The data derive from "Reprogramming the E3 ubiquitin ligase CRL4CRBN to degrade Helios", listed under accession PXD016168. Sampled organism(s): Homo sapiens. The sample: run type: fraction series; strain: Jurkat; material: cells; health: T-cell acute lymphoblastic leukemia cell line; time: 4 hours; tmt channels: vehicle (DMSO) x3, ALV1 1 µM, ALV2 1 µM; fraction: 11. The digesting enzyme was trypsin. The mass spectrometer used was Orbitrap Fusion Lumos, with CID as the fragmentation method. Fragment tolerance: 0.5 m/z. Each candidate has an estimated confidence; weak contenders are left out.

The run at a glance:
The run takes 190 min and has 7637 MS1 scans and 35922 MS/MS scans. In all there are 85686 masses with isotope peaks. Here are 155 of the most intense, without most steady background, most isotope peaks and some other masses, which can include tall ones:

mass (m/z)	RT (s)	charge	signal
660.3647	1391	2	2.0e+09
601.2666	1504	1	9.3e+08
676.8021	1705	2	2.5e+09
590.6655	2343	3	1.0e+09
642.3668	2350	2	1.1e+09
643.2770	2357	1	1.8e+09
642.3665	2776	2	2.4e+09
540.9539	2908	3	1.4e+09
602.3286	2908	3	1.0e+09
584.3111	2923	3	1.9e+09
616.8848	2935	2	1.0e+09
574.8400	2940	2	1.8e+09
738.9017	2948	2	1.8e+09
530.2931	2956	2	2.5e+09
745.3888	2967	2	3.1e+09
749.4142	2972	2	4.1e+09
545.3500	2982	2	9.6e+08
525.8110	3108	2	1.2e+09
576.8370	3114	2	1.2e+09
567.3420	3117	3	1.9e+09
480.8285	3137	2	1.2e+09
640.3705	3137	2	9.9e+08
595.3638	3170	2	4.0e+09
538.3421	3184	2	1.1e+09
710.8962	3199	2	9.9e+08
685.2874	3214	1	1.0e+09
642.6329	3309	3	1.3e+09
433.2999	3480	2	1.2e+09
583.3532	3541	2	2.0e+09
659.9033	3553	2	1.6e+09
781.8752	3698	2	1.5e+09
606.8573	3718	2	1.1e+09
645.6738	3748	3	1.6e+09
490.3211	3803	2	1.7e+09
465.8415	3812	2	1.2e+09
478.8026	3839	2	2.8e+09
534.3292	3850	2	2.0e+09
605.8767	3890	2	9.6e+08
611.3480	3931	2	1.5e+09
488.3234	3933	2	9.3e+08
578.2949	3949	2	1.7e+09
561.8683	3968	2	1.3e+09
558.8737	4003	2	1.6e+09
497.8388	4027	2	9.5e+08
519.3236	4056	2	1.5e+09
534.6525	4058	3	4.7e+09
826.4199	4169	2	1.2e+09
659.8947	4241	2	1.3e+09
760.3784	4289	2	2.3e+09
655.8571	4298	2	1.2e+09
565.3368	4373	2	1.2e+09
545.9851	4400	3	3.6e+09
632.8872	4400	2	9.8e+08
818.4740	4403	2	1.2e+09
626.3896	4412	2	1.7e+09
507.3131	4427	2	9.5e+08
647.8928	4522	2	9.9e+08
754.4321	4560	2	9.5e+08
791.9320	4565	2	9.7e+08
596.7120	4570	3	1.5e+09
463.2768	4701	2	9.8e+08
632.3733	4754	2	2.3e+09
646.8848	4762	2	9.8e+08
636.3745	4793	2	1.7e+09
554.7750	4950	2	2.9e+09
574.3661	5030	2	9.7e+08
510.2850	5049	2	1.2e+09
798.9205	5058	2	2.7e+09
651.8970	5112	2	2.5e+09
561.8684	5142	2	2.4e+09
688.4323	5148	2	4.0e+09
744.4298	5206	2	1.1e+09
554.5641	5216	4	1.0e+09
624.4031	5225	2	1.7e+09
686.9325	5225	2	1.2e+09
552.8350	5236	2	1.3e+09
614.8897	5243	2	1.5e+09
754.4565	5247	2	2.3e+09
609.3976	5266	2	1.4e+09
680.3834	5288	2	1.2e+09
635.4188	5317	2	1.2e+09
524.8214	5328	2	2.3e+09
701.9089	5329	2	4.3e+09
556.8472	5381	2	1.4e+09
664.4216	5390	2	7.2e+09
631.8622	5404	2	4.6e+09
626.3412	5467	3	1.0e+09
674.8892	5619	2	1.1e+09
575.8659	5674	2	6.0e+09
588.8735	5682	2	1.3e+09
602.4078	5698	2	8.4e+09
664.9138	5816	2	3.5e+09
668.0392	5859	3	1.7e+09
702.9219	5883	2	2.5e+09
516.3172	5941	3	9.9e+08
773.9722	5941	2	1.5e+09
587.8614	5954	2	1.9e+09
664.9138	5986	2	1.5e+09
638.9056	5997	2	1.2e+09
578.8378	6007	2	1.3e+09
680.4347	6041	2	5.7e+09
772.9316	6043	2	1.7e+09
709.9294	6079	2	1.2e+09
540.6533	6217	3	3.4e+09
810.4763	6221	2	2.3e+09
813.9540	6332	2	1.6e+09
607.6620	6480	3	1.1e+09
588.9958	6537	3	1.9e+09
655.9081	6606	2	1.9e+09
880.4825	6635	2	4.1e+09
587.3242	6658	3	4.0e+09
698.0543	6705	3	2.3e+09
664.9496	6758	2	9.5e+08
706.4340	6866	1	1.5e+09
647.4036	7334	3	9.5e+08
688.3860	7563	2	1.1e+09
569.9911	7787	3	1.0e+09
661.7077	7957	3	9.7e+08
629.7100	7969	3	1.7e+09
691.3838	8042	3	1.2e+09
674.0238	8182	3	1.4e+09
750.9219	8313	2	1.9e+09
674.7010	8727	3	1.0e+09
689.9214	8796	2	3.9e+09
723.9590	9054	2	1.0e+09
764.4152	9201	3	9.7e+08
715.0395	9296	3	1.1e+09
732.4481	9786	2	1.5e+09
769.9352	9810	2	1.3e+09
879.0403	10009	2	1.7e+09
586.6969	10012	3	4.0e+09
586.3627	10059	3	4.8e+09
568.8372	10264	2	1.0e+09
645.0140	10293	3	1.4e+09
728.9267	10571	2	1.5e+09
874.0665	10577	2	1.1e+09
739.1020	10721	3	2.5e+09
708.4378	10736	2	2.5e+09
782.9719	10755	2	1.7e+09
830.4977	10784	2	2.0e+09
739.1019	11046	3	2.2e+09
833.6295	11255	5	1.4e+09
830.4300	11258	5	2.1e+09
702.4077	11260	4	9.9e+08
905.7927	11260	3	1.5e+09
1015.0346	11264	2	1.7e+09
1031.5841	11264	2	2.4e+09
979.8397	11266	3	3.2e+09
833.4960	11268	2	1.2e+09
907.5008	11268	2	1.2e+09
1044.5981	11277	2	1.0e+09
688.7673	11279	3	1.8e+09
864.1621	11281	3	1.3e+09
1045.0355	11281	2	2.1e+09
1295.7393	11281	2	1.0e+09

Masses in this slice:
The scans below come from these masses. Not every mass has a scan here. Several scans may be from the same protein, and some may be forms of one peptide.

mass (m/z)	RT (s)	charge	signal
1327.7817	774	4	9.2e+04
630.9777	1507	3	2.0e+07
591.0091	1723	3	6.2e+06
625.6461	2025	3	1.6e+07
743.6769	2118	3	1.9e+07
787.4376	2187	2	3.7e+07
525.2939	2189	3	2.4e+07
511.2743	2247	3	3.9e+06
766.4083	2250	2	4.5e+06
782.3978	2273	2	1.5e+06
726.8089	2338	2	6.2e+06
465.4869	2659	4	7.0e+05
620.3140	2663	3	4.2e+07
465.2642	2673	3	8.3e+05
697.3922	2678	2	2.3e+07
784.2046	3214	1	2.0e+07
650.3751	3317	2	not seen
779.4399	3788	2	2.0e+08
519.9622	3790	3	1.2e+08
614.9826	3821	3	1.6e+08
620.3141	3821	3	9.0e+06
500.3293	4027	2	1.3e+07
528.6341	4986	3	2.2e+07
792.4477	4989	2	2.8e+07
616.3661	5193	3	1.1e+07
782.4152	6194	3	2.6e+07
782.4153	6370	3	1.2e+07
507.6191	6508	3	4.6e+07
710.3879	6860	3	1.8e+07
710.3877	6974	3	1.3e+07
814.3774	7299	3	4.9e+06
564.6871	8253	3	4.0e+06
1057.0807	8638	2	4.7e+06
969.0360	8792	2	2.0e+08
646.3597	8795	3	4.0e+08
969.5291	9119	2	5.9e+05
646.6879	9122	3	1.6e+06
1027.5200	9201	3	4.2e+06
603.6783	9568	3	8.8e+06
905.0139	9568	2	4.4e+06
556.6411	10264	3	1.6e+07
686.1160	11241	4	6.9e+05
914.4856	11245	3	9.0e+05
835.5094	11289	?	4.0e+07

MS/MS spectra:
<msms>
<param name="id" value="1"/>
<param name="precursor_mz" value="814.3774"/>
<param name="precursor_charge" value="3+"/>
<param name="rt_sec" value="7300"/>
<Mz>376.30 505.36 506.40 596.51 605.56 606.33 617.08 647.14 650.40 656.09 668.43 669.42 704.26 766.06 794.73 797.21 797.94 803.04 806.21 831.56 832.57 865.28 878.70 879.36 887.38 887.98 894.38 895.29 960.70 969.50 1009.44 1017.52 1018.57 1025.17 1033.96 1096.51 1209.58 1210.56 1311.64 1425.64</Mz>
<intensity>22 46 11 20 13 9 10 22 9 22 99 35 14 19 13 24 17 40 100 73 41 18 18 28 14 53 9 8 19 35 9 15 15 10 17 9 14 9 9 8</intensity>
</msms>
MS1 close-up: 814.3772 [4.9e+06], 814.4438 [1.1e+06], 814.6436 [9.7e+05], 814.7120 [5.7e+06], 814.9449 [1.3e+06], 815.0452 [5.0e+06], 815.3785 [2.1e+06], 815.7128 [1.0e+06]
Leading candidate: (tmt)-C(cam)SEC(cam)QDSLTNWYYEK(tmt) 99%
Protein: LIM domain kinase 2 (LIMK2, P53671)
Peaks accounted for: 376.30 y1; 505.36 y2; 668.43 y3; 831.56 y4; 1017.52 y5; 617.08 y7 2+; 894.38 b5; 1009.44 b6; 1096.51 b7; 1209.58 b8; 605.56 b8 2+; 656.09 b9 2+; 806.21 b11 2+; 887.38 b12 2+; 650.40 y3-H2O; 596.51 b8-H2O 2+; 506.40 y2 isotope; 669.42 y3 isotope; 832.57 y4 isotope; 1210.56 b8 isotope

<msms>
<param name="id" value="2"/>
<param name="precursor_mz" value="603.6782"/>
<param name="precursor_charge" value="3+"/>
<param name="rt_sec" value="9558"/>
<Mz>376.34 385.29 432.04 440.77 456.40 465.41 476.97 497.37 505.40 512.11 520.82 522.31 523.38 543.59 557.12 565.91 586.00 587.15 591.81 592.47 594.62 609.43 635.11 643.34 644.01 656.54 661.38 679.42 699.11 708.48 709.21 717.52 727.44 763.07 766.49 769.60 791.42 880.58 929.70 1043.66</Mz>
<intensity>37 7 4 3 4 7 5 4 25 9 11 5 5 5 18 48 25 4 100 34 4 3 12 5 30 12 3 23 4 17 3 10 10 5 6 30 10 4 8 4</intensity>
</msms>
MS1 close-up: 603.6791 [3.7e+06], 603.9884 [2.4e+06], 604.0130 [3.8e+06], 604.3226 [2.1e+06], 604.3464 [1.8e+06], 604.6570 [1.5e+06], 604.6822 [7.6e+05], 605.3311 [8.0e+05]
Leading candidate: (tmt)-ILSLIC(cam)NSSSEK(tmt) 99%
Protein: Phospholipase A-2-activating protein (PLAA, Q9Y263)
Peaks accounted for: 376.34 y1; 505.40 y2; 592.47 y3; 679.42 y4; 766.49 y5; 880.58 y6; 440.77 y6 2+; 520.82 y7 2+; 456.40 b2; 543.59 b3; 656.54 b4; 769.60 b5; 929.70 b6; 465.41 b6 2+; 1043.66 b7; 522.31 b7 2+; 565.91 b8 2+; 609.43 b9 2+; 717.52 b11 2+; 661.38 y4-H2O; 557.12 b8-H2O 2+; 644.01 b10-H2O 2+; 708.48 b11-H2O 2+

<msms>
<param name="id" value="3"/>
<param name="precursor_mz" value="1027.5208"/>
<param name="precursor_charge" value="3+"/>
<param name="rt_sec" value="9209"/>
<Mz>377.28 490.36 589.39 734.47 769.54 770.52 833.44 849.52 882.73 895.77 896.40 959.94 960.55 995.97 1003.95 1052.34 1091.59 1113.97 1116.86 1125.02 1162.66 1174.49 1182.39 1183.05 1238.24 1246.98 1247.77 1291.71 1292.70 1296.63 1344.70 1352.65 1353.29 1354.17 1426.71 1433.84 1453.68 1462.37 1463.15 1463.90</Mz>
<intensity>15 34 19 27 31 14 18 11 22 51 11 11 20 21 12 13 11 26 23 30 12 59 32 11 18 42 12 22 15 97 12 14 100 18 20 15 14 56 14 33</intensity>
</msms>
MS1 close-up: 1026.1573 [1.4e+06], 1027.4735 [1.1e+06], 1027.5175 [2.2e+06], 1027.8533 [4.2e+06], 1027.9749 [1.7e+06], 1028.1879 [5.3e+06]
Leading candidate: (tmt)-FPDEDEILEK(tmt)DEALEDEDNK(tmt) 99%
Protein: Eukaryotic translation initiation factor 2 subunit 2 (EIF2S2, P20042)
Peaks accounted for: 490.36 y2; 734.47 y4; 849.52 y5; 1091.59 y7; 1162.66 y8; 1291.71 y9; 882.73 y11 2+; 1003.95 y13 2+; 1125.02 y15 2+; 1182.39 y16 2+; 1246.98 y17 2+; 1352.65 y19 2+; 377.28 b1; 589.39 b3; 833.44 b5; 895.77 b11 2+; 959.94 b12 2+; 995.97 b13 2+; 1052.34 b14 2+; 1116.86 b15 2+; 1174.49 b16 2+; 1292.70 y9 isotope

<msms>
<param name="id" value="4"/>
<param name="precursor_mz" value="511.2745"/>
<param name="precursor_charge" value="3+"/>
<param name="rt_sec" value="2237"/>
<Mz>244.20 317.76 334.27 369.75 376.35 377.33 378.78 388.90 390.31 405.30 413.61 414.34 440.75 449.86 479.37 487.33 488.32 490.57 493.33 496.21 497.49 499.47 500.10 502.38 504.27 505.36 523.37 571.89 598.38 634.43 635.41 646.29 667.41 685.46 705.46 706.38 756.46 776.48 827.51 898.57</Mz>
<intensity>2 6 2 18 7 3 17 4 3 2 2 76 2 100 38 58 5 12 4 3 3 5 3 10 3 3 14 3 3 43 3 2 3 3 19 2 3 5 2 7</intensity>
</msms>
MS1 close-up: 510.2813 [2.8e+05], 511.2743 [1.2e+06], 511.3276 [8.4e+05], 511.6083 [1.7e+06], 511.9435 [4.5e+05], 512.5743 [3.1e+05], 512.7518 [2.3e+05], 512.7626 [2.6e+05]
Leading candidate: (tmt)-EPAASAAAFPSQR 99%
Protein: Zinc finger protein 281 (ZNF281, Q9Y2X9)
Peaks accounted for: 390.31 y3; 487.33 y4; 244.20 y4 2+; 634.43 y5; 317.76 y5 2+; 705.46 y6; 776.48 y7; 388.90 y7 2+; 598.38 b4; 685.46 b5; 756.46 b6; 378.78 b6 2+; 827.51 b7; 414.34 b7 2+; 898.57 b8; 449.86 b8 2+; 523.37 b9 2+; 571.89 b10 2+; 667.41 b5-H2O; 369.75 b6-H2O 2+; 499.47 a3; 488.32 y4 isotope; 635.41 y5 isotope; 706.38 y6 isotope

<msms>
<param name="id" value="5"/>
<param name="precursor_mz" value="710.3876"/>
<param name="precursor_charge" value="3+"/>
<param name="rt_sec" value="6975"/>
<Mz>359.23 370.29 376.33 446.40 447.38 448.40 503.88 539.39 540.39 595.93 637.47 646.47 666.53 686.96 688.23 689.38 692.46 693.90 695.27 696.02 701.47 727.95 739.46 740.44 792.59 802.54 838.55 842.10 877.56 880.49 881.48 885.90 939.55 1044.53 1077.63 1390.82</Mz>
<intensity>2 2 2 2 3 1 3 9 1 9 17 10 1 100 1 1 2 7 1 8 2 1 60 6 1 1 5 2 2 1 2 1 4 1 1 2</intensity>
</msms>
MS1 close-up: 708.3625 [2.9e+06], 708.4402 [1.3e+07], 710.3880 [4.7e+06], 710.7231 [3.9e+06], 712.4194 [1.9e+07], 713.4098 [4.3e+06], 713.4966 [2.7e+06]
Leading candidate: (tmt)-EM(ox)ASLSAAAITVPPSVPSR 90%
Protein: Protein diaphanous homolog 1 (DIAPH1, O60610)
Peaks accounted for: 739.46 y7; 370.29 y7 2+; 838.55 y8; 939.55 y9; 503.88 b8 2+; 1077.63 b9; 539.39 b9 2+; 595.93 b10 2+; 646.47 b11 2+; 1390.82 b12; 696.02 b12 2+; 637.47 b11-H2O 2+; 686.96 b12-H2O 2+; 740.44 y7 isotope

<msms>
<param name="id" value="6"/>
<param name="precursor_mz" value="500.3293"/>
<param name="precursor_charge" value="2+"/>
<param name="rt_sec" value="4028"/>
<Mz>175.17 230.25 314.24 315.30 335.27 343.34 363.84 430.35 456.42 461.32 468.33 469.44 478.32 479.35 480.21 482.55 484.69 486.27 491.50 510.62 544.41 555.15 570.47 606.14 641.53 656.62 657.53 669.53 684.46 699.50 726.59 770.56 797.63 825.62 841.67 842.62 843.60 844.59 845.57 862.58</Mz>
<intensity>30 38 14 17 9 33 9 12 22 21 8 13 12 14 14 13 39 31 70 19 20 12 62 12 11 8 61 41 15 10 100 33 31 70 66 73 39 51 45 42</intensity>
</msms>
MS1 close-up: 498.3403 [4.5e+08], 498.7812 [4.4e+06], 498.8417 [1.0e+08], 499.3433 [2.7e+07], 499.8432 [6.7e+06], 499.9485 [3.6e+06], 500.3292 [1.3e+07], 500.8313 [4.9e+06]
Leading candidate: (tmt)-LLNVGVR 99%
Protein: Beta-1,4-galactosyltransferase 3 (B4GALT3, O60512)
Peaks accounted for: 175.17 y1; 430.35 y4; 544.41 y5; 657.53 y6; 343.34 b1; 456.42 b2; 570.47 b3; 669.53 b4; 726.59 b5; 825.62 b6; 314.24 y3-NH3; 315.30 a1; 641.53 a4; 491.50 precursor-H2O 2+

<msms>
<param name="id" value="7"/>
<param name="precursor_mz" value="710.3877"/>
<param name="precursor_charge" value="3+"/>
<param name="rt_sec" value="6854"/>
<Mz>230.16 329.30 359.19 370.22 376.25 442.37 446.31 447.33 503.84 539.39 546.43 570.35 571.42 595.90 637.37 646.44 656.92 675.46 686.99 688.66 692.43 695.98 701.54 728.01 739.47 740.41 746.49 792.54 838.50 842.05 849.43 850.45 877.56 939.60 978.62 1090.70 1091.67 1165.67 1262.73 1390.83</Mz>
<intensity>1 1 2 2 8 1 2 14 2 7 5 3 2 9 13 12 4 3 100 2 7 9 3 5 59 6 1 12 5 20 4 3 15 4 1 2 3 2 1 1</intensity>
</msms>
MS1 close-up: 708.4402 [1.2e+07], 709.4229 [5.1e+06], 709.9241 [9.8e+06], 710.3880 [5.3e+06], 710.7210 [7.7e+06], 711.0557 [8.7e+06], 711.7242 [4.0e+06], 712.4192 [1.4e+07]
The same precursor as scan 5, but 2 min earlier. Recurring here: that scan's b9 2+, b10 2+, b12, b12 2+, y7, y7 2+, y8 and y9.
Leading candidate: (tmt)-EM(ox)ASLSAAAITVPPSVPSR 60%; something unlisted 40%
Protein: Protein diaphanous homolog 1 (DIAPH1, O60610), if the peptide is right
Peaks accounted for: 739.47 y7; 370.22 y7 2+; 838.50 y8; 939.60 y9; 503.84 b8 2+; 539.39 b9 2+; 595.90 b10 2+; 1390.83 b12; 695.98 b12 2+; 637.37 b11-H2O 2+; 686.99 b12-H2O 2+; 646.44 b11 2+ or b4-H2O; 740.41 y7 isotope

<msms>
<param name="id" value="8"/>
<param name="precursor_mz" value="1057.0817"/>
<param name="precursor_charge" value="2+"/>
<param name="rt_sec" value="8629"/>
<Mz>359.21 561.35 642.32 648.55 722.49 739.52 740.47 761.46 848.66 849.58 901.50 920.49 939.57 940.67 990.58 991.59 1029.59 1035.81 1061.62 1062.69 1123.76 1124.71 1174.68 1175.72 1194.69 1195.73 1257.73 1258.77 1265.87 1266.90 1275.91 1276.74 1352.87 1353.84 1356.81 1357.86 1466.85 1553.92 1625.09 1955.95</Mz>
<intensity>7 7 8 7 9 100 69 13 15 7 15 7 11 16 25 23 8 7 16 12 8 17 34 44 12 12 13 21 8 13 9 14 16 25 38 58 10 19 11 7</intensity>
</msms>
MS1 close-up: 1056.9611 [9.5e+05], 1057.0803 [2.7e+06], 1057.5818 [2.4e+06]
Relative to scan 5, this peptide measures about 15.99 Da lighter. Shared peaks include that scan's y7 and y9. Moved by the same mass: that scan's b9 to 1061.62.
Leading candidate: (tmt)-EMASLSAAAITVPPSVPSR 99%
Protein: Protein diaphanous homolog 1 (DIAPH1, O60610)
Peaks accounted for: 642.32 y6; 739.52 y7; 939.57 y9; 1123.76 y11; 1194.69 y12; 1265.87 y13; 1352.87 y14; 561.35 b3; 648.55 b4; 761.46 b5; 848.66 b6; 990.58 b8; 1061.62 b9; 1174.68 b10; 1275.91 b11; 722.49 y7-NH3; 1035.81 y10-NH3; 901.50 b7-H2O; 1257.73 b11-H2O; 1356.81 b12-H2O; 849.58 b6 isotope; 1062.69 b9 isotope

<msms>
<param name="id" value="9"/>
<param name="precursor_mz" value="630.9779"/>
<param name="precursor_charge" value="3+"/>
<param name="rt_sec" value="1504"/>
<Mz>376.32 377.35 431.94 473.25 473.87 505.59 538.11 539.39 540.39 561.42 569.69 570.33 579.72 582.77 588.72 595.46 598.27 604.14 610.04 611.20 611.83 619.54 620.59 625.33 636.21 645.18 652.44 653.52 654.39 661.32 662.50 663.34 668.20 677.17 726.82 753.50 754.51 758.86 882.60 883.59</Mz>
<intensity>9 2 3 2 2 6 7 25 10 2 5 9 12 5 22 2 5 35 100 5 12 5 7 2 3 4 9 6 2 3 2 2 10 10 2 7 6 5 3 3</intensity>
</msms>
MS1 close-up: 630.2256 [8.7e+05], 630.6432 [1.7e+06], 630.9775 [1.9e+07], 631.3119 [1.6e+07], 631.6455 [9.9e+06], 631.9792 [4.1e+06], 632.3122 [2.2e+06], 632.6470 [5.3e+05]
Leading candidate: (tmt)-M(diox)MHSNM(ox)ETLYK(tmt) 50%; (tmt)-MM(diox)HSNM(ox)ETLYK(tmt) 25%; (tmt)-M(diox)M(ox)HSNMETLYK(tmt) 10%
Localization is not certain.
Protein: Protein diaphanous homolog 1 (DIAPH1, O60610)
Fragments explained for the leading candidate: 376.32 y1; 539.39 y2; 652.44 y3; 753.50 y4; 882.60 y5; 661.32 b3; 431.94 b5 2+; 677.17 b9 2+; 668.20 b9-H2O 2+ or b9-NH3 2+; 540.39 y2 isotope

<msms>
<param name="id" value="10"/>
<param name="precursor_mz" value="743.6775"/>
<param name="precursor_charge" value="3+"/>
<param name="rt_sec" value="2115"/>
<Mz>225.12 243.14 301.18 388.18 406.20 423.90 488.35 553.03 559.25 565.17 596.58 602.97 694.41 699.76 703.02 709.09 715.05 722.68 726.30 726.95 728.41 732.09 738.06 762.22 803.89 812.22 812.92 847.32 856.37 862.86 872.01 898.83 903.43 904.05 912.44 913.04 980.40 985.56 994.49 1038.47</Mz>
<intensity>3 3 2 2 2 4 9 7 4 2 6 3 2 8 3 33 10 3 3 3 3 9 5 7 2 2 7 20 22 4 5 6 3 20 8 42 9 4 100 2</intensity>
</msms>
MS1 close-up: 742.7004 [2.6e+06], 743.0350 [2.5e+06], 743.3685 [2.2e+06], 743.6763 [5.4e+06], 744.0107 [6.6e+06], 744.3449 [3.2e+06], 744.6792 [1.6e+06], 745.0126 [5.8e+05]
Leading candidate: (tmt)-EESRDEESPYATSLYHS 99%
Protein: LysM and putative peptidoglycan-binding domain-containing protein 2 (LYSMD2, Q8IV50)
Peaks accounted for: 243.14 y2; 406.20 y3; 1038.47 y9; 423.90 b5 2+; 596.58 b8 2+; 726.30 b10 2+; 856.37 b13 2+; 912.44 b14 2+; 709.09 b16 3+; 225.12 y2-H2O; 388.18 y3-H2O; 903.43 b14-H2O 2+; 488.35 b2 or b6 2+; 847.32 b13-H2O 2+ or b13-NH3 2+

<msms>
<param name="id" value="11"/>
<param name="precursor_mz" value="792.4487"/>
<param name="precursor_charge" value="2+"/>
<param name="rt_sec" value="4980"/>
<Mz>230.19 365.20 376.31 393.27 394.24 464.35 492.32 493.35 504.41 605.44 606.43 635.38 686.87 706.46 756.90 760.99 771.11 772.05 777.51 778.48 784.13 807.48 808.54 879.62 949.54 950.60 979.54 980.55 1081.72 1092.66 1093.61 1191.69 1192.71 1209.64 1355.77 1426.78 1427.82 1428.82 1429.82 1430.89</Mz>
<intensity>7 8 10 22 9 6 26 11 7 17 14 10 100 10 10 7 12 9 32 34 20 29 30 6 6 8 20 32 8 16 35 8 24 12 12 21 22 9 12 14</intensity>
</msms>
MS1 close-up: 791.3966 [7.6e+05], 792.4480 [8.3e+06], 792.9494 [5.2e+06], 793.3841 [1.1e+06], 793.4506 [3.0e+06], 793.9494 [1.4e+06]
Leading candidate: (tmt)-YVLGDTAMQK(tmt) 99%
Protein: Ubiquitin-like modifier-activating enzyme 6 (UBA6, A0AVT1)
Peaks accounted for: 376.31 y1; 504.41 y2; 635.38 y3; 706.46 y4; 807.48 y5; 979.54 y7; 1092.66 y8; 1191.69 y9; 393.27 b1; 492.32 b2; 605.44 b3; 777.51 b5; 949.54 b7; 365.20 a1; 464.35 a2; 493.35 b2 isotope

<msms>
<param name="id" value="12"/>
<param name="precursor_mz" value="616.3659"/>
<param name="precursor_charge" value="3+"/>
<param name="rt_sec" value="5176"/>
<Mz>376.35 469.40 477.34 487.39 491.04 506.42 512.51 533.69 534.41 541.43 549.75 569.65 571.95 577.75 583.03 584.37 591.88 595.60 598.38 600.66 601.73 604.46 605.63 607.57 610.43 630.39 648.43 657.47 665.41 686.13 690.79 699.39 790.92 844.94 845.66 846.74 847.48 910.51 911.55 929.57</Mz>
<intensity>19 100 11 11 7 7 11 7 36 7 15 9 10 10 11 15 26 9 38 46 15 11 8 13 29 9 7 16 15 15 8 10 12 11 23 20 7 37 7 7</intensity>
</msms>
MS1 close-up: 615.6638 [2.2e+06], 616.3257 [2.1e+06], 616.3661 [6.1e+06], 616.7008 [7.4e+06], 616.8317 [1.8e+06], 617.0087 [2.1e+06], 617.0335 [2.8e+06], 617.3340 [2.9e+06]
Leading candidate: (tmt)-LRPLLDSGTMGTK(tmt) 99%
Protein: Ubiquitin-like modifier-activating enzyme 6 (UBA6, A0AVT1)
Peaks accounted for: 376.35 y1; 477.34 y2; 534.41 y3; 665.41 y4; 910.51 y7; 469.40 b6 2+; 541.43 b8 2+; 591.88 b9 2+; 657.47 b10 2+; 686.13 b11 2+; 583.03 b9-H2O 2+; 610.43 precursor-H2O 3+; 911.55 y7 isotope

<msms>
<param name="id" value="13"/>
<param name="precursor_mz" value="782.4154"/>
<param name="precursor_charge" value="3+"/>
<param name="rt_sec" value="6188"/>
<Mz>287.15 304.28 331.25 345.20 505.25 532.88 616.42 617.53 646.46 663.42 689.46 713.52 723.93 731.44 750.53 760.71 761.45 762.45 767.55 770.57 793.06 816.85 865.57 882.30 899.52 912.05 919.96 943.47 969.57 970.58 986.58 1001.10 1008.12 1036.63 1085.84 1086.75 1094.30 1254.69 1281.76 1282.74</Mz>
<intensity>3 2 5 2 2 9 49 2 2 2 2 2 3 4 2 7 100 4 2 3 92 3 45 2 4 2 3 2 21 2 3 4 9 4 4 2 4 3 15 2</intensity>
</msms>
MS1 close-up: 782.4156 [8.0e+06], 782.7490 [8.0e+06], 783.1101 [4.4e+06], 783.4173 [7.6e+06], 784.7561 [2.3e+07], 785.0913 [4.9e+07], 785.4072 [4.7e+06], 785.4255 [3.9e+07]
Leading candidate: (tmt)-DTSLDFRPVVSPAN(deam)GVEGVR 99%
Protein: RING finger protein 214 (RNF214, Q8ND24)
Peaks accounted for: 331.25 y3; 616.42 y6; 731.44 y7; 899.52 y9; 986.58 y10; 1281.76 y13; 793.06 y15 2+; 1001.10 y19 2+; 345.20 b1; 646.46 b4; 761.45 b5; 532.88 b7 2+; 723.93 b11 2+; 865.57 b14 2+; 1008.12 b17 2+; 969.57 y10-NH3; 505.25 a3; 617.53 y6 isotope; 762.45 b5 isotope; 970.58 y10-NH3 isotope; 1282.74 y13 isotope

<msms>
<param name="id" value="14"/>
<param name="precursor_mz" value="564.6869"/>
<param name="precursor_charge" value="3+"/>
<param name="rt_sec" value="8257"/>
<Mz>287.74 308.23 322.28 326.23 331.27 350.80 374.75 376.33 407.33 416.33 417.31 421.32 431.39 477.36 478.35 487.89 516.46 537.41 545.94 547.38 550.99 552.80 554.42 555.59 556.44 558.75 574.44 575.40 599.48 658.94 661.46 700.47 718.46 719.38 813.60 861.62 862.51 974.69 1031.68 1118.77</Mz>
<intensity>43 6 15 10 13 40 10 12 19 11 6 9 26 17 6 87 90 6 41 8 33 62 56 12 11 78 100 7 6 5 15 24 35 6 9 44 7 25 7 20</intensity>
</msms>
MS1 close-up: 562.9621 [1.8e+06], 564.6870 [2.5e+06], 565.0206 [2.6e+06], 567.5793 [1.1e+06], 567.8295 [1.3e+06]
Leading candidate: (tmt)-NPLPPILGSPTK(tmt) 99%
Protein: Serine/threonine-protein kinase ULK1 (ULK1, O75385)
Peaks accounted for: 376.33 y1; 477.36 y2; 574.44 y3; 287.74 y3 2+; 661.46 y4; 331.27 y4 2+; 718.46 y5; 416.33 y6 2+; 554.42 b3; 326.23 b4 2+; 374.75 b5 2+; 861.62 b6; 431.39 b6 2+; 974.69 b7; 487.89 b7 2+; 1031.68 b8; 516.46 b8 2+; 1118.77 b9; 658.94 b11 2+; 700.47 y5-H2O; 813.60 y6-H2O; 407.33 y6-H2O 2+; 537.41 b3-NH3; 550.99 b9-H2O 2+; 599.48 b10-H2O 2+; 558.75 precursor-H2O 3+; 478.35 y2 isotope; 555.59 b3 isotope; 575.40 y3 isotope; 719.38 y5 isotope; 862.51 b6 isotope

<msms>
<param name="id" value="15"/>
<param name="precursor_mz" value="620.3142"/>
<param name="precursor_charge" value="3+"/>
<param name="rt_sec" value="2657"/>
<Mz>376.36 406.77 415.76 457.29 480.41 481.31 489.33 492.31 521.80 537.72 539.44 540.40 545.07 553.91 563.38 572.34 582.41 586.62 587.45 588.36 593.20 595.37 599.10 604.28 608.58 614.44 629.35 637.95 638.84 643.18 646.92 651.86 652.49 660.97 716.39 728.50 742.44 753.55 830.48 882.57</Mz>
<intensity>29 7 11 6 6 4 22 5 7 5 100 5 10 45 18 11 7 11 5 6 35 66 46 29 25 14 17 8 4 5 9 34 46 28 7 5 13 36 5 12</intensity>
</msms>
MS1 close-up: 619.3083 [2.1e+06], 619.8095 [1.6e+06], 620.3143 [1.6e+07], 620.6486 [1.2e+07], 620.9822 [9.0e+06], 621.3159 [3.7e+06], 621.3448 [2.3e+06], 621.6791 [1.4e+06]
Leading candidate: (tmt)-MMHSNM(ox)ETLYK(tmt) 99%
Protein: Protein diaphanous homolog 1 (DIAPH1, O60610)
Peaks accounted for: 376.36 y1; 539.44 y2; 652.49 y3; 753.55 y4; 882.57 y5; 572.34 y7 2+; 492.31 b2; 629.35 b3; 716.39 b4; 830.48 b5; 415.76 b5 2+; 489.33 b6 2+; 553.91 b7 2+; 604.28 b8 2+; 660.97 b9 2+; 742.44 b10 2+; 563.38 y7-H2O 2+; 406.77 b5-H2O 2+; 480.41 b6-H2O 2+; 595.37 b8-H2O 2+; 651.86 b9-H2O 2+; 614.44 precursor-H2O 3+; 540.40 y2 isotope

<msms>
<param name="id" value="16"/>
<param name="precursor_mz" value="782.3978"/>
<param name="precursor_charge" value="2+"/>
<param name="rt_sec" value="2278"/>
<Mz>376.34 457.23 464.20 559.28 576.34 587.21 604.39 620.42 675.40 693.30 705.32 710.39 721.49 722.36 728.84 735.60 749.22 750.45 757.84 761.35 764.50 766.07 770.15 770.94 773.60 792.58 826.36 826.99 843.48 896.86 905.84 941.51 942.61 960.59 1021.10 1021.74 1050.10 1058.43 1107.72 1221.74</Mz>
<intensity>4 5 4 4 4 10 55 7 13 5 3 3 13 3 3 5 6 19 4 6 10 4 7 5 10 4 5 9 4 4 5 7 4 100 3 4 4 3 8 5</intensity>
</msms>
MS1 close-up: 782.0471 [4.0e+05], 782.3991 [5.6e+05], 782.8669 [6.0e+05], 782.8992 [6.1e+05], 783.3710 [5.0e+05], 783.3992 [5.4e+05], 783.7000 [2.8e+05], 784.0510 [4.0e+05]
Leading candidate: DVQNFPAATDEK(tmt) 99%
Protein: Protein diaphanous homolog 1 (DIAPH1, O60610)
Peaks accounted for: 376.34 y1; 620.42 y3; 721.49 y4; 792.58 y5; 960.59 y7; 1107.72 y8; 1221.74 y9; 675.40 y10 2+; 457.23 b4; 604.39 b5; 843.48 b8; 587.21 b5-NH3; 576.34 a5; 773.60 precursor-H2O 2+; 722.36 y4 isotope

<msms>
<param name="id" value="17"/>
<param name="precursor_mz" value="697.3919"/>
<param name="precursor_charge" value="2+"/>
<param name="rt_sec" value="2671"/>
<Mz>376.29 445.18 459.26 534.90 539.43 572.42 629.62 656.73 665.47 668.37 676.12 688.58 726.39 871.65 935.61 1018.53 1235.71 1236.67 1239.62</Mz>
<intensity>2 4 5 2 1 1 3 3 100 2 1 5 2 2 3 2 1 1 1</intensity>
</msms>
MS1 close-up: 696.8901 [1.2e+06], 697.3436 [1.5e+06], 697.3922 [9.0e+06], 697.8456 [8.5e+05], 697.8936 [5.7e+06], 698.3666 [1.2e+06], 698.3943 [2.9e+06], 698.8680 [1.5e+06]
Leading candidate: (tmt)-NDLEM(ox)GIK(tmt) 90%
Protein: Target of EGR1 protein 1 (TOE1, Q96GM8)
Peaks accounted for: 376.29 y1; 935.61 y6; 459.26 b2; 1018.53 b7; 688.58 precursor-H2O 2+

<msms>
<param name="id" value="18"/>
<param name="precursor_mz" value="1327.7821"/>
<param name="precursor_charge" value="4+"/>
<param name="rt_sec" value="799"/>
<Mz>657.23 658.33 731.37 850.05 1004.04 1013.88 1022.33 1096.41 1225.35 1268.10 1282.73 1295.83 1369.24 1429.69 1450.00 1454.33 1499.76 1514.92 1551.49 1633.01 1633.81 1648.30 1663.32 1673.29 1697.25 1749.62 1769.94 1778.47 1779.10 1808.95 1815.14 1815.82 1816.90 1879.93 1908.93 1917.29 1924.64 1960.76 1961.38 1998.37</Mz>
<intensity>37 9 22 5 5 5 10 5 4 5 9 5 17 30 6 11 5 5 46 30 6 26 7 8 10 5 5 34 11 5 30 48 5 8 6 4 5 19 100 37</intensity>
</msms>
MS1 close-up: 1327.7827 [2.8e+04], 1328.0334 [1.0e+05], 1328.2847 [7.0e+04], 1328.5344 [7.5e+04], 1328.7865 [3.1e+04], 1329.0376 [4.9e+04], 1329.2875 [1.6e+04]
Leading candidate: no confident match

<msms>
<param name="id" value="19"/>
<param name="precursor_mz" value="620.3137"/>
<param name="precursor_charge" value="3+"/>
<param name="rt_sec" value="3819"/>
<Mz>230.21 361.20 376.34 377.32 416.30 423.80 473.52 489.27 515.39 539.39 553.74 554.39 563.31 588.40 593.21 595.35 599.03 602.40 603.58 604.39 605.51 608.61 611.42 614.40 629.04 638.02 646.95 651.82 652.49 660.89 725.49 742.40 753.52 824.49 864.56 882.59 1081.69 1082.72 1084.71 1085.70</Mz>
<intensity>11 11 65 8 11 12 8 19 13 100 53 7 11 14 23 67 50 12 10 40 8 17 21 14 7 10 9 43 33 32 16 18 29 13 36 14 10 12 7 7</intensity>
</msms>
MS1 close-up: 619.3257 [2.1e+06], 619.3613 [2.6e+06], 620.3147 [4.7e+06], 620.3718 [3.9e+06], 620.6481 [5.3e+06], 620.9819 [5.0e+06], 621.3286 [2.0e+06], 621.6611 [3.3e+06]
Same precursor as scan 15, but 19 min later. The peaks in common include scan 15's b8 2+, b9 2+, b10 2+, y1, y2, y3, y4 and y5.
Leading candidate: (tmt)-MMHSNM(ox)ETLYK(tmt) 50%; (tmt)-MM(ox)HSNMETLYK(tmt) 35%; (tmt)-M(ox)MHSNMETLYK(tmt) 10%
Localization is not certain.
Protein: Protein diaphanous homolog 1 (DIAPH1, O60610)
Fragments explained for the leading candidate: 376.34 y1; 539.39 y2; 652.49 y3; 753.52 y4; 882.59 y5; 515.39 y6 2+; 361.20 b1; 489.27 b6 2+; 553.74 b7 2+; 604.39 b8 2+; 660.89 b9 2+; 742.40 b10 2+; 563.31 y7-H2O 2+; 611.42 b3-H2O; 595.35 b8-H2O 2+; 651.82 b9-H2O 2+; 614.40 precursor-H2O 3+

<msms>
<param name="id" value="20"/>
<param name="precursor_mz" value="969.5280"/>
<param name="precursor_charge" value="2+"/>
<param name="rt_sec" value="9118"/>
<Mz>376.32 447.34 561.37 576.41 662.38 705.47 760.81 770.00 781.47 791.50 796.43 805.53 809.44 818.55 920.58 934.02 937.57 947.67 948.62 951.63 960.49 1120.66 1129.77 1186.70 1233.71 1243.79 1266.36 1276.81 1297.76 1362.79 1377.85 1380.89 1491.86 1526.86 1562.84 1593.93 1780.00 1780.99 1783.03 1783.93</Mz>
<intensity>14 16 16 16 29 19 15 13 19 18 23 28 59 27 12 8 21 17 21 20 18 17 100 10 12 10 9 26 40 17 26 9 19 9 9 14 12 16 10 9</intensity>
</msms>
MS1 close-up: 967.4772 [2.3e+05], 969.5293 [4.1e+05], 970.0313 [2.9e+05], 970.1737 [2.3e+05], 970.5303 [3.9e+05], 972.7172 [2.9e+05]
Leading candidate: (tmt)-N(deam)SETFPTILEEAK(tmt) 98%
Protein: Protein diaphanous homolog 1 (DIAPH1, O60610)
Peaks accounted for: 376.32 y1; 447.34 y2; 576.41 y3; 705.47 y4; 818.55 y5; 1129.77 y8; 1276.81 y9; 1377.85 y10; 1593.93 y12; 561.37 b3; 662.38 b4; 809.44 b5; 1120.66 b8; 1233.71 b9; 1362.79 b10; 1491.86 b11; 1562.84 b12; 791.50 b5-H2O; 781.47 a5; 960.49 precursor-H2O 2+

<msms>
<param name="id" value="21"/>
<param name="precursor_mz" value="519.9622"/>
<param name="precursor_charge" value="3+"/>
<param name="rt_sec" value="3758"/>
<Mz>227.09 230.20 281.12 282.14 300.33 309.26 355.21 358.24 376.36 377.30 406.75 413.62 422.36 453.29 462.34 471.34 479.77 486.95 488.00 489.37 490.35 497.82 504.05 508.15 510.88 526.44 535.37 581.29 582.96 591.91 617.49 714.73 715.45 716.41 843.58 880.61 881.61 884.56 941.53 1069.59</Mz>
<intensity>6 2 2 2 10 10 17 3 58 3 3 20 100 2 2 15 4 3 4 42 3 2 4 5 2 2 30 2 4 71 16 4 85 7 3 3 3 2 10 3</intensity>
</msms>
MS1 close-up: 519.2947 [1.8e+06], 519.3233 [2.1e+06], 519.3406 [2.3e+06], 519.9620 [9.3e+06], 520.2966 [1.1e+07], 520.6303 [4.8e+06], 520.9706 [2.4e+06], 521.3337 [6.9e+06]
Leading candidate: (tmt)-QMPEPEQLK(tmt) 99%
Protein: Protein diaphanous homolog 1 (DIAPH1, O60610)
Peaks accounted for: 376.36 y1; 617.49 y3; 309.26 y3 2+; 843.58 y5; 422.36 y5 2+; 486.95 y6 2+; 715.45 b4; 406.75 b5 2+; 941.53 b6; 591.91 b8 2+; 582.96 b8-H2O 2+; 413.62 y5-H2O 2+ or y5-NH3 2+; 471.34 b2-H2O or b6 2+; 489.37 b2 or y2; 535.37 y7 2+ or b7 2+; 377.30 y1 isotope; 716.41 b4 isotope

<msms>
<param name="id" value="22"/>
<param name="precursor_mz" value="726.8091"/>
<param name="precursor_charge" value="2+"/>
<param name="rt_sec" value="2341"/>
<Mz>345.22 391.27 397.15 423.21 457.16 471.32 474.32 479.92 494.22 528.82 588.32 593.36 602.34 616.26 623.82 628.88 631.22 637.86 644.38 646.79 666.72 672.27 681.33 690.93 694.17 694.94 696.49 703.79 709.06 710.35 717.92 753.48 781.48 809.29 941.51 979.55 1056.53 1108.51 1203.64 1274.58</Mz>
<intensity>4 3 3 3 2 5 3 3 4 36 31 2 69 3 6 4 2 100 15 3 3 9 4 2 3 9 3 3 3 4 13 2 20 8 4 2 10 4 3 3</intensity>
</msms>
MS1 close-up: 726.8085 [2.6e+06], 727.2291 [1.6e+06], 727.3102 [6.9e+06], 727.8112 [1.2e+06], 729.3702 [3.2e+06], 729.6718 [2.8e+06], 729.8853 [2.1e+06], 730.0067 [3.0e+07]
Leading candidate: (tmt)-DEGLHC(cam)DFAC(cam) 99%
Protein: Ribonucleoside-diphosphate reductase subunit M2 (RRM2, P31350) (or a close relative)
Peaks accounted for: 397.15 y3; 672.27 y5; 809.29 y6; 979.55 y8; 1108.51 y9; 345.22 b1; 474.32 b2; 644.38 b4; 781.48 b5; 391.27 b5 2+; 941.51 b6; 471.32 b6 2+; 1056.53 b7; 528.82 b7 2+; 1203.64 b8; 602.34 b8 2+; 1274.58 b9; 637.86 b9 2+; 494.22 y4-H2O; 753.48 a5; 717.92 precursor-H2O 2+

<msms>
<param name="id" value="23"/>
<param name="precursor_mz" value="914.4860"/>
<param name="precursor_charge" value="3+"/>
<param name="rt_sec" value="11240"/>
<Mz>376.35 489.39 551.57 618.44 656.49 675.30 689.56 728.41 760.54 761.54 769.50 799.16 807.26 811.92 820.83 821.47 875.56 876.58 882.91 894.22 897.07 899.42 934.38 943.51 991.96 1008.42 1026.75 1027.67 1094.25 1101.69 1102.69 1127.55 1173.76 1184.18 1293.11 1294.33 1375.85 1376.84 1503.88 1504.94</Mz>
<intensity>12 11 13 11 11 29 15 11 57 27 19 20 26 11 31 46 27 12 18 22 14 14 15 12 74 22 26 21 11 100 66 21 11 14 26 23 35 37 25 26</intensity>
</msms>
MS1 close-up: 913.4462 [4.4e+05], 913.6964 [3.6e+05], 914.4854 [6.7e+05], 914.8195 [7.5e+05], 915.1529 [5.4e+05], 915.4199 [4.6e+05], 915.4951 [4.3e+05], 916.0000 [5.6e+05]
Leading candidate: (tmt)-AIELLQEFSDQHPEN(deam)AAEIK(tmt) 98%
Protein: Signal recognition particle subunit SRP72 (SRP72, O76094)
Peaks accounted for: 376.35 y1; 489.39 y2; 618.44 y3; 689.56 y4; 760.54 y5; 875.56 y6; 1101.69 y8; 551.57 y8 2+; 656.49 b4; 769.50 b5; 1026.75 b7; 1173.76 b8; 1375.85 b10; 1503.88 b11; 820.83 b12 2+; 934.38 b14 2+; 991.96 b15 2+; 811.92 b12-H2O 2+; 761.54 y5 isotope; 876.58 y6 isotope; 1027.67 b7 isotope; 1102.69 y8 isotope; 1376.84 b10 isotope; 1504.94 b11 isotope

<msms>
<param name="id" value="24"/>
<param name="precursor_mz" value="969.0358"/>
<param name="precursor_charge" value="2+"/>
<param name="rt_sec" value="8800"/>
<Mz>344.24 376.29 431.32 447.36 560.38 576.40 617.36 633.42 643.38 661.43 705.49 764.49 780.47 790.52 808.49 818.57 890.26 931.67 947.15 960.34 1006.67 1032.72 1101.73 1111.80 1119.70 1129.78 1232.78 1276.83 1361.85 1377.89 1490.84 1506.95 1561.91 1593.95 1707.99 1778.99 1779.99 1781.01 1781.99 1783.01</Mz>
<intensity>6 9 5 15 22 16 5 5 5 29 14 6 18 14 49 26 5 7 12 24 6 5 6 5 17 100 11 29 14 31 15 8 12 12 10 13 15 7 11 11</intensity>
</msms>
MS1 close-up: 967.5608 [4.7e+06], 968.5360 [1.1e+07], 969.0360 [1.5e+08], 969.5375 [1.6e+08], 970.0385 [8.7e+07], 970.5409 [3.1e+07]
Against scan 20, this peptide measures about 0.98 Da lighter. Shared peaks include scan 20's y2, y3, y4, y5, y8, y9, y10 and y12.
Leading candidate: (tmt)-NSETFPTILEEAK(tmt) 99%
Protein: Protein diaphanous homolog 1 (DIAPH1, O60610)
Peaks accounted for: 376.29 y1; 447.36 y2; 576.40 y3; 705.49 y4; 818.57 y5; 931.67 y6; 1032.72 y7; 1129.78 y8; 1276.83 y9; 1377.89 y10; 1506.95 y11; 1593.95 y12; 344.24 b1; 431.32 b2; 560.38 b3; 661.43 b4; 808.49 b5; 1006.67 b7; 1119.70 b8; 1232.78 b9; 1361.85 b10; 1490.84 b11; 1561.91 b12; 1111.80 y8-H2O; 643.38 b4-H2O; 790.52 b5-H2O; 1101.73 b8-H2O; 633.42 a4; 780.47 a5; 960.34 precursor-H2O 2+

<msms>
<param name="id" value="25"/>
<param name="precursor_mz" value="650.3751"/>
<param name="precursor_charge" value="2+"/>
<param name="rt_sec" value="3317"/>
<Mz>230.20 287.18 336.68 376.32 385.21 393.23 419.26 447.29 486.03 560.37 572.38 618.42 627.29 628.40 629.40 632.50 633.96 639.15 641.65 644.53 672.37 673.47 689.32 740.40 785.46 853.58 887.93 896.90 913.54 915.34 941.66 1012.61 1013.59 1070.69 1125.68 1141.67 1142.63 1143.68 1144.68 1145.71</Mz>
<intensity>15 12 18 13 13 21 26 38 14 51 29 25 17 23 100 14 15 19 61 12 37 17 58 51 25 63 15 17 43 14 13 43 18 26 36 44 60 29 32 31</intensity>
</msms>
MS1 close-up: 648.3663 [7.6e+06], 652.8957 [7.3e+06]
Leading candidate: (tmt)-GC(cam)PQLQVLR 99%
Protein: F-box/LRR-repeat protein 6 (FBXL6, Q8N531)
Peaks accounted for: 628.40 y5; 853.58 y7; 1013.59 y8; 287.18 b1; 447.29 b2; 672.37 b4; 785.46 b5; 913.54 b6; 1012.61 b7; 1125.68 b8; 419.26 a2; 641.65 precursor-H2O 2+; 673.47 b4 isotope

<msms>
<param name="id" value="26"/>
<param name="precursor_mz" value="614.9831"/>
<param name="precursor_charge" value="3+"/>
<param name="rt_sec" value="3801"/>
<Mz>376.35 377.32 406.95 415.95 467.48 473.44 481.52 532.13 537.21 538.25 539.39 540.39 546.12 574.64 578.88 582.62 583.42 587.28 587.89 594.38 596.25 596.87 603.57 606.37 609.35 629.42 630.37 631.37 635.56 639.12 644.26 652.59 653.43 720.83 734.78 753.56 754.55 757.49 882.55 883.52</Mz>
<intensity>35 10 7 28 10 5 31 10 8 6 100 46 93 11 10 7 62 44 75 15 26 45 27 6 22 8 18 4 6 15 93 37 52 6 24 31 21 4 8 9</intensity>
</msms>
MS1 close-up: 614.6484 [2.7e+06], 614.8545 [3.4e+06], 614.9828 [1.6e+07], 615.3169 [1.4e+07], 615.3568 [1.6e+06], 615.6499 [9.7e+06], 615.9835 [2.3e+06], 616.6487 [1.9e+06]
Compared with scan 15, the neutral mass is about 15.99 Da lighter. The peaks in common include that scan's b3, b5 2+, y1, y2, y3, y4 and y5. Shifted by that mass, divided by the ion's charge: scan 15's b6 2+ to 481.52, b7 2+ to 546.12, b8 2+ to 596.25, b10 2+ to 734.78.
Leading candidate: (tmt)-MMHSNMETLYK(tmt) 99%
Protein: Protein diaphanous homolog 1 (DIAPH1, O60610)
Peaks accounted for: 376.35 y1; 539.39 y2; 652.59 y3; 753.56 y4; 882.55 y5; 629.42 b3; 415.95 b5 2+; 481.52 b6 2+; 546.12 b7 2+; 596.25 b8 2+; 734.78 b10 2+; 635.56 y3-NH3; 406.95 b5-H2O 2+; 609.35 precursor-H2O 3+; 377.32 y1 isotope; 540.39 y2 isotope

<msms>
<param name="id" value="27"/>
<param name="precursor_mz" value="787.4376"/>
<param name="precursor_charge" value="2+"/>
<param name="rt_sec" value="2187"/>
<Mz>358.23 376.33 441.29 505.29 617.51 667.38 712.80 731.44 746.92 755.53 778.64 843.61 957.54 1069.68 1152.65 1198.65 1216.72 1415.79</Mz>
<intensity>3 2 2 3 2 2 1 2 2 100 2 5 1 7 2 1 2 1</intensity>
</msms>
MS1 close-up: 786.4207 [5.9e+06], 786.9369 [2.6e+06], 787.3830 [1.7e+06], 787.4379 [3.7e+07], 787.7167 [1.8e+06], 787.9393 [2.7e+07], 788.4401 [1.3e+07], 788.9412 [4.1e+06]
Relative to scan 21, this peptide measures about 16.00 Da heavier. The peaks in common include scan 21's y1, y3 and y5. Shifted by that mass: that scan's b4 to 731.44, b6 to 957.54.
Leading candidate: (tmt)-QM(ox)PEPEQLK(tmt) 99%
Protein: Protein diaphanous homolog 1 (DIAPH1, O60610)
Peaks accounted for: 376.33 y1; 617.51 y3; 843.61 y5; 1069.68 y7; 1216.72 y8; 505.29 b2; 731.44 b4; 957.54 b6

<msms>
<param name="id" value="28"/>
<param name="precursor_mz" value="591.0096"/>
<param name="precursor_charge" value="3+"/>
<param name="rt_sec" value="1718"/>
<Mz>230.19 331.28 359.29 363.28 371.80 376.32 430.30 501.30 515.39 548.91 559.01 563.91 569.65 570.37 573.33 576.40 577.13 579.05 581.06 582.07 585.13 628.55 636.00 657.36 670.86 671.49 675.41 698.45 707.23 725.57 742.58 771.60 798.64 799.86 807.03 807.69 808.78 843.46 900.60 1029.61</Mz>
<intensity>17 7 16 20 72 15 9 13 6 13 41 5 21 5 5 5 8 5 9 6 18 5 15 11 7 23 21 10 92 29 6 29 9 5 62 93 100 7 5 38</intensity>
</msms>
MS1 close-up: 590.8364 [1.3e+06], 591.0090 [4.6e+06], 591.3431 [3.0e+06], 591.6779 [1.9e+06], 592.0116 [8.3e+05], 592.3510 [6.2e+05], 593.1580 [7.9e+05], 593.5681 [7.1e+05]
Leading candidate: (tmt)-EAASSPAGEPLRK(tmt) 99%
Protein: NAD-dependent protein deacetylase sirtuin-1 (SIRT1, Q96EB6)
Peaks accounted for: 376.32 y1; 742.58 y4; 371.80 y4 2+; 548.91 y8 2+; 636.00 y10 2+; 671.49 y11 2+; 707.23 y12 2+; 359.29 b1; 430.30 b2; 501.30 b3; 675.41 b5; 843.46 b7; 900.60 b8; 1029.61 b9; 563.91 b10 2+; 628.55 y3-NH3; 725.57 y4-NH3; 570.37 b4-H2O; 657.36 b5-H2O; 331.28 a1; 585.13 precursor-H2O 3+

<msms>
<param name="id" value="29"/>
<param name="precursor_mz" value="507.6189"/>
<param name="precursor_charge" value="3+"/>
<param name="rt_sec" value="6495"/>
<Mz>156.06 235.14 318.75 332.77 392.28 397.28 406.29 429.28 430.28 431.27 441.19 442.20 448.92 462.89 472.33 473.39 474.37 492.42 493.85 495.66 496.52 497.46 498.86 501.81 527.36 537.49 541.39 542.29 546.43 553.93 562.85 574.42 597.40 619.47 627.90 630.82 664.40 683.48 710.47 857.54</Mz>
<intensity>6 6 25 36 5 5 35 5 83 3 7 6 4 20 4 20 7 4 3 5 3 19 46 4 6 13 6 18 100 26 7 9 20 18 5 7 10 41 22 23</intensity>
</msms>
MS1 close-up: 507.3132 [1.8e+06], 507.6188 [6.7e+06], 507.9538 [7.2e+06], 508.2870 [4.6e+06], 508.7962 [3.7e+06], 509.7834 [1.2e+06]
Leading candidate: (tmt)-AEPHFLSILQH 99%
Protein: Protein diaphanous homolog 1 (DIAPH1, O60610)
Peaks accounted for: 156.06 y1; 397.28 y3; 597.40 y5; 710.47 y6; 857.54 y7; 429.28 y7 2+; 546.43 y9 2+; 430.28 b2; 527.36 b3; 664.40 b4; 332.77 b4 2+; 406.29 b5 2+; 462.89 b6 2+; 562.85 b8 2+; 619.47 b9 2+; 683.48 b10 2+; 492.42 y4-H2O; 537.49 y9-H2O 2+; 497.46 b7-H2O 2+; 553.93 b8-H2O 2+; 431.27 b2 isotope

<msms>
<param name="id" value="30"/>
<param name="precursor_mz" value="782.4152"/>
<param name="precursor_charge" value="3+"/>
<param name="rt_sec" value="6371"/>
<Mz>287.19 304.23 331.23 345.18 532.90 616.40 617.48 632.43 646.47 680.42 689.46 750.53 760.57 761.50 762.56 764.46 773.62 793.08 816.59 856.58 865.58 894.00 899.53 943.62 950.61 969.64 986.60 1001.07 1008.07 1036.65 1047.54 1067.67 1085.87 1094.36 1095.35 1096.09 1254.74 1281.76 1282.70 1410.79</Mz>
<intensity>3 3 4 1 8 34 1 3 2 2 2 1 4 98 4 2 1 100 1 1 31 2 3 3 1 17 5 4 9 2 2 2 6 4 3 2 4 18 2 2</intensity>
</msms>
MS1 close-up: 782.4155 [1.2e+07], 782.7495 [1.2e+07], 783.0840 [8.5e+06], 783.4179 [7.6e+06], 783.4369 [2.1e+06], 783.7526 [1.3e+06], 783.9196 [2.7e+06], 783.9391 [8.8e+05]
Same precursor as scan 13, but 3 min later. Recurring here: scan 13's b17 2+, y3, y6, y9, y10, y13, y15 2+ and y19 2+.
Leading candidate: (tmt)-DTSLDFRPVVSPAN(deam)GVEGVR 98%
Protein: RING finger protein 214 (RNF214, Q8ND24)
Peaks accounted for: 331.23 y3; 616.40 y6; 899.53 y9; 986.60 y10; 1281.76 y13; 793.08 y15 2+; 1001.07 y19 2+; 646.47 b4; 761.50 b5; 532.90 b7 2+; 865.58 b14 2+; 943.62 b16 2+; 1008.07 b17 2+; 969.64 y10-NH3; 1067.67 y11-H2O; 632.43 y13-H2O 2+; 617.48 y6 isotope; 762.56 b5 isotope; 1282.70 y13 isotope

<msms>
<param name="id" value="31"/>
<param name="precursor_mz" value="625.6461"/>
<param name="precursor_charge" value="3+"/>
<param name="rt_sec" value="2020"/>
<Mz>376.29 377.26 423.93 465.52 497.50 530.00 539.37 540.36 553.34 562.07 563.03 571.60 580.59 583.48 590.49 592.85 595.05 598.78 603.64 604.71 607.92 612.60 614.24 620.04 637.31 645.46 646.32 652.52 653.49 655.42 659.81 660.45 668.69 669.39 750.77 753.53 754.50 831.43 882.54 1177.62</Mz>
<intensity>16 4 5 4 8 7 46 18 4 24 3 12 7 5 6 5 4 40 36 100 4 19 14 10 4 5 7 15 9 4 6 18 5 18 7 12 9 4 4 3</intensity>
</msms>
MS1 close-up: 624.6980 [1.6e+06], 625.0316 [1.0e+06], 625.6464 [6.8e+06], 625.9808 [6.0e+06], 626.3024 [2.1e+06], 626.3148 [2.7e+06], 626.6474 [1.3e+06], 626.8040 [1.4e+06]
Relative to scan 15, this peptide measures about 16.00 Da heavier. Shared peaks include that scan's y1, y2, y3, y4 and y5. Shifted by that mass, divided by the ion's charge: scan 15's b3 to 645.46, b5 2+ to 423.93, b6 2+ to 497.50, b7 2+ to 562.07, b8 2+ to 612.60.
Leading candidate: (tmt)-M(ox)MHSNM(ox)ETLYK(tmt) 65%; (tmt)-MM(ox)HSNM(ox)ETLYK(tmt) 25%; (tmt)-M(ox)M(ox)HSNMETLYK(tmt) 10%
Localization is not certain.
Protein: Protein diaphanous homolog 1 (DIAPH1, O60610)
Fragments explained for the leading candidate: 376.29 y1; 539.37 y2; 652.52 y3; 753.53 y4; 882.54 y5; 645.46 b3; 423.93 b5 2+; 497.50 b6 2+; 562.07 b7 2+; 612.60 b8 2+; 668.69 b9 2+; 659.81 b9-H2O 2+; 620.04 precursor-H2O 3+; 540.36 y2 isotope

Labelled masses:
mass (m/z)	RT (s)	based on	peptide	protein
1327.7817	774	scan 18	unassigned	-
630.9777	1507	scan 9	(tmt)-M(diox)MHSNM(ox)ETLYK(tmt) (site uncertain)	DIAPH1
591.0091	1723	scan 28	(tmt)-EAASSPAGEPLRK(tmt)	SIRT1
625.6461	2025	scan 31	(tmt)-M(ox)MHSNM(ox)ETLYK(tmt) (site uncertain)	DIAPH1
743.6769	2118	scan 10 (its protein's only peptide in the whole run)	(tmt)-EESRDEESPYATSLYHS	LYSMD2 (rests on one peptide)
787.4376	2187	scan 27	(tmt)-QM(ox)PEPEQLK(tmt)	DIAPH1
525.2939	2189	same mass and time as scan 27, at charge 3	(tmt)-QM(ox)PEPEQLK(tmt)	DIAPH1
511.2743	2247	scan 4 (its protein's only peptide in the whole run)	(tmt)-EPAASAAAFPSQR	ZNF281 (rests on one peptide)
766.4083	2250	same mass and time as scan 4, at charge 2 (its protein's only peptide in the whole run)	(tmt)-EPAASAAAFPSQR	ZNF281 (rests on one peptide)
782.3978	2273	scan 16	DVQNFPAATDEK(tmt)	DIAPH1
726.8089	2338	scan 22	(tmt)-DEGLHC(cam)DFAC(cam)	RRM2 (or a close relative)
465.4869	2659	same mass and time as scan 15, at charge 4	(tmt)-MMHSNM(ox)ETLYK(tmt)	DIAPH1
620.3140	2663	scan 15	(tmt)-MMHSNM(ox)ETLYK(tmt)	DIAPH1
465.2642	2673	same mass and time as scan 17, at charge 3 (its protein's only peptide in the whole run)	(tmt)-NDLEM(ox)GIK(tmt)	TOE1 (rests on one peptide)
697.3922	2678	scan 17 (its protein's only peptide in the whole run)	(tmt)-NDLEM(ox)GIK(tmt)	TOE1 (rests on one peptide)
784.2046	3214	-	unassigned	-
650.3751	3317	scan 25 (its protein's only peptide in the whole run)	(tmt)-GC(cam)PQLQVLR	FBXL6 (rests on one peptide)
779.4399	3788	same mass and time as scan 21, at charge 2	(tmt)-QMPEPEQLK(tmt)	DIAPH1
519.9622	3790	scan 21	(tmt)-QMPEPEQLK(tmt)	DIAPH1
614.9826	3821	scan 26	(tmt)-MMHSNMETLYK(tmt)	DIAPH1
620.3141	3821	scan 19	(tmt)-MMHSNM(ox)ETLYK(tmt) (site uncertain)	DIAPH1
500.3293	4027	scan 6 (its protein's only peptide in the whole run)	(tmt)-LLNVGVR	B4GALT3 (rests on one peptide)
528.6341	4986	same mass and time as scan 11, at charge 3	(tmt)-YVLGDTAMQK(tmt)	UBA6
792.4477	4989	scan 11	(tmt)-YVLGDTAMQK(tmt)	UBA6
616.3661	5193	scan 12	(tmt)-LRPLLDSGTMGTK(tmt)	UBA6
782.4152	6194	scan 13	(tmt)-DTSLDFRPVVSPAN(deam)GVEGVR	RNF214
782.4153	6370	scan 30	(tmt)-DTSLDFRPVVSPAN(deam)GVEGVR	RNF214
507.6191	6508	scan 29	(tmt)-AEPHFLSILQH	DIAPH1
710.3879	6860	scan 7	(tmt)-EM(ox)ASLSAAAITVPPSVPSR (uncertain)	DIAPH1, if the peptide is right
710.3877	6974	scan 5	(tmt)-EM(ox)ASLSAAAITVPPSVPSR	DIAPH1
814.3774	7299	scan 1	(tmt)-C(cam)SEC(cam)QDSLTNWYYEK(tmt)	LIMK2
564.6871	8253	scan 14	(tmt)-NPLPPILGSPTK(tmt)	ULK1
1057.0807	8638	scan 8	(tmt)-EMASLSAAAITVPPSVPSR	DIAPH1
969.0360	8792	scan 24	(tmt)-NSETFPTILEEAK(tmt)	DIAPH1
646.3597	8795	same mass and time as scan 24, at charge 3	(tmt)-NSETFPTILEEAK(tmt)	DIAPH1
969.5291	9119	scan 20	(tmt)-N(deam)SETFPTILEEAK(tmt)	DIAPH1
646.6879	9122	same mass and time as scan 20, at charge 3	(tmt)-N(deam)SETFPTILEEAK(tmt)	DIAPH1
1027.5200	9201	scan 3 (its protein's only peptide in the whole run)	(tmt)-FPDEDEILEK(tmt)DEALEDEDNK(tmt)	EIF2S2 (rests on one peptide)
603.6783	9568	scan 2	(tmt)-ILSLIC(cam)NSSSEK(tmt)	PLAA
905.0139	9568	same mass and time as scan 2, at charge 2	(tmt)-ILSLIC(cam)NSSSEK(tmt)	PLAA
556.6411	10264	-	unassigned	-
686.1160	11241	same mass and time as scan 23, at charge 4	(tmt)-AIELLQEFSDQHPEN(deam)AAEIK(tmt)	SRP72
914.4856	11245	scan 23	(tmt)-AIELLQEFSDQHPEN(deam)AAEIK(tmt)	SRP72
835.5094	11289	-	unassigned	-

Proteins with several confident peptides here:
- Scans 5, 8, 9, 15, 16, 19, 20, 21, 24, 26, 27, 29 and 31: 6 peptides of Protein diaphanous homolog 1 (DIAPH1, O60610). These scans cover residues 406-416, 561-579, 897-905, 1072-1083, 1106-1116 and 1253-1265 of its 1272 residues. Scan 7 may belong here too.
- Scans 11 and 12: 2 peptides of Ubiquitin-like modifier-activating enzyme 6 (UBA6, A0AVT1). These scans cover residues 49-58 and 585-597 of its 1052 residues.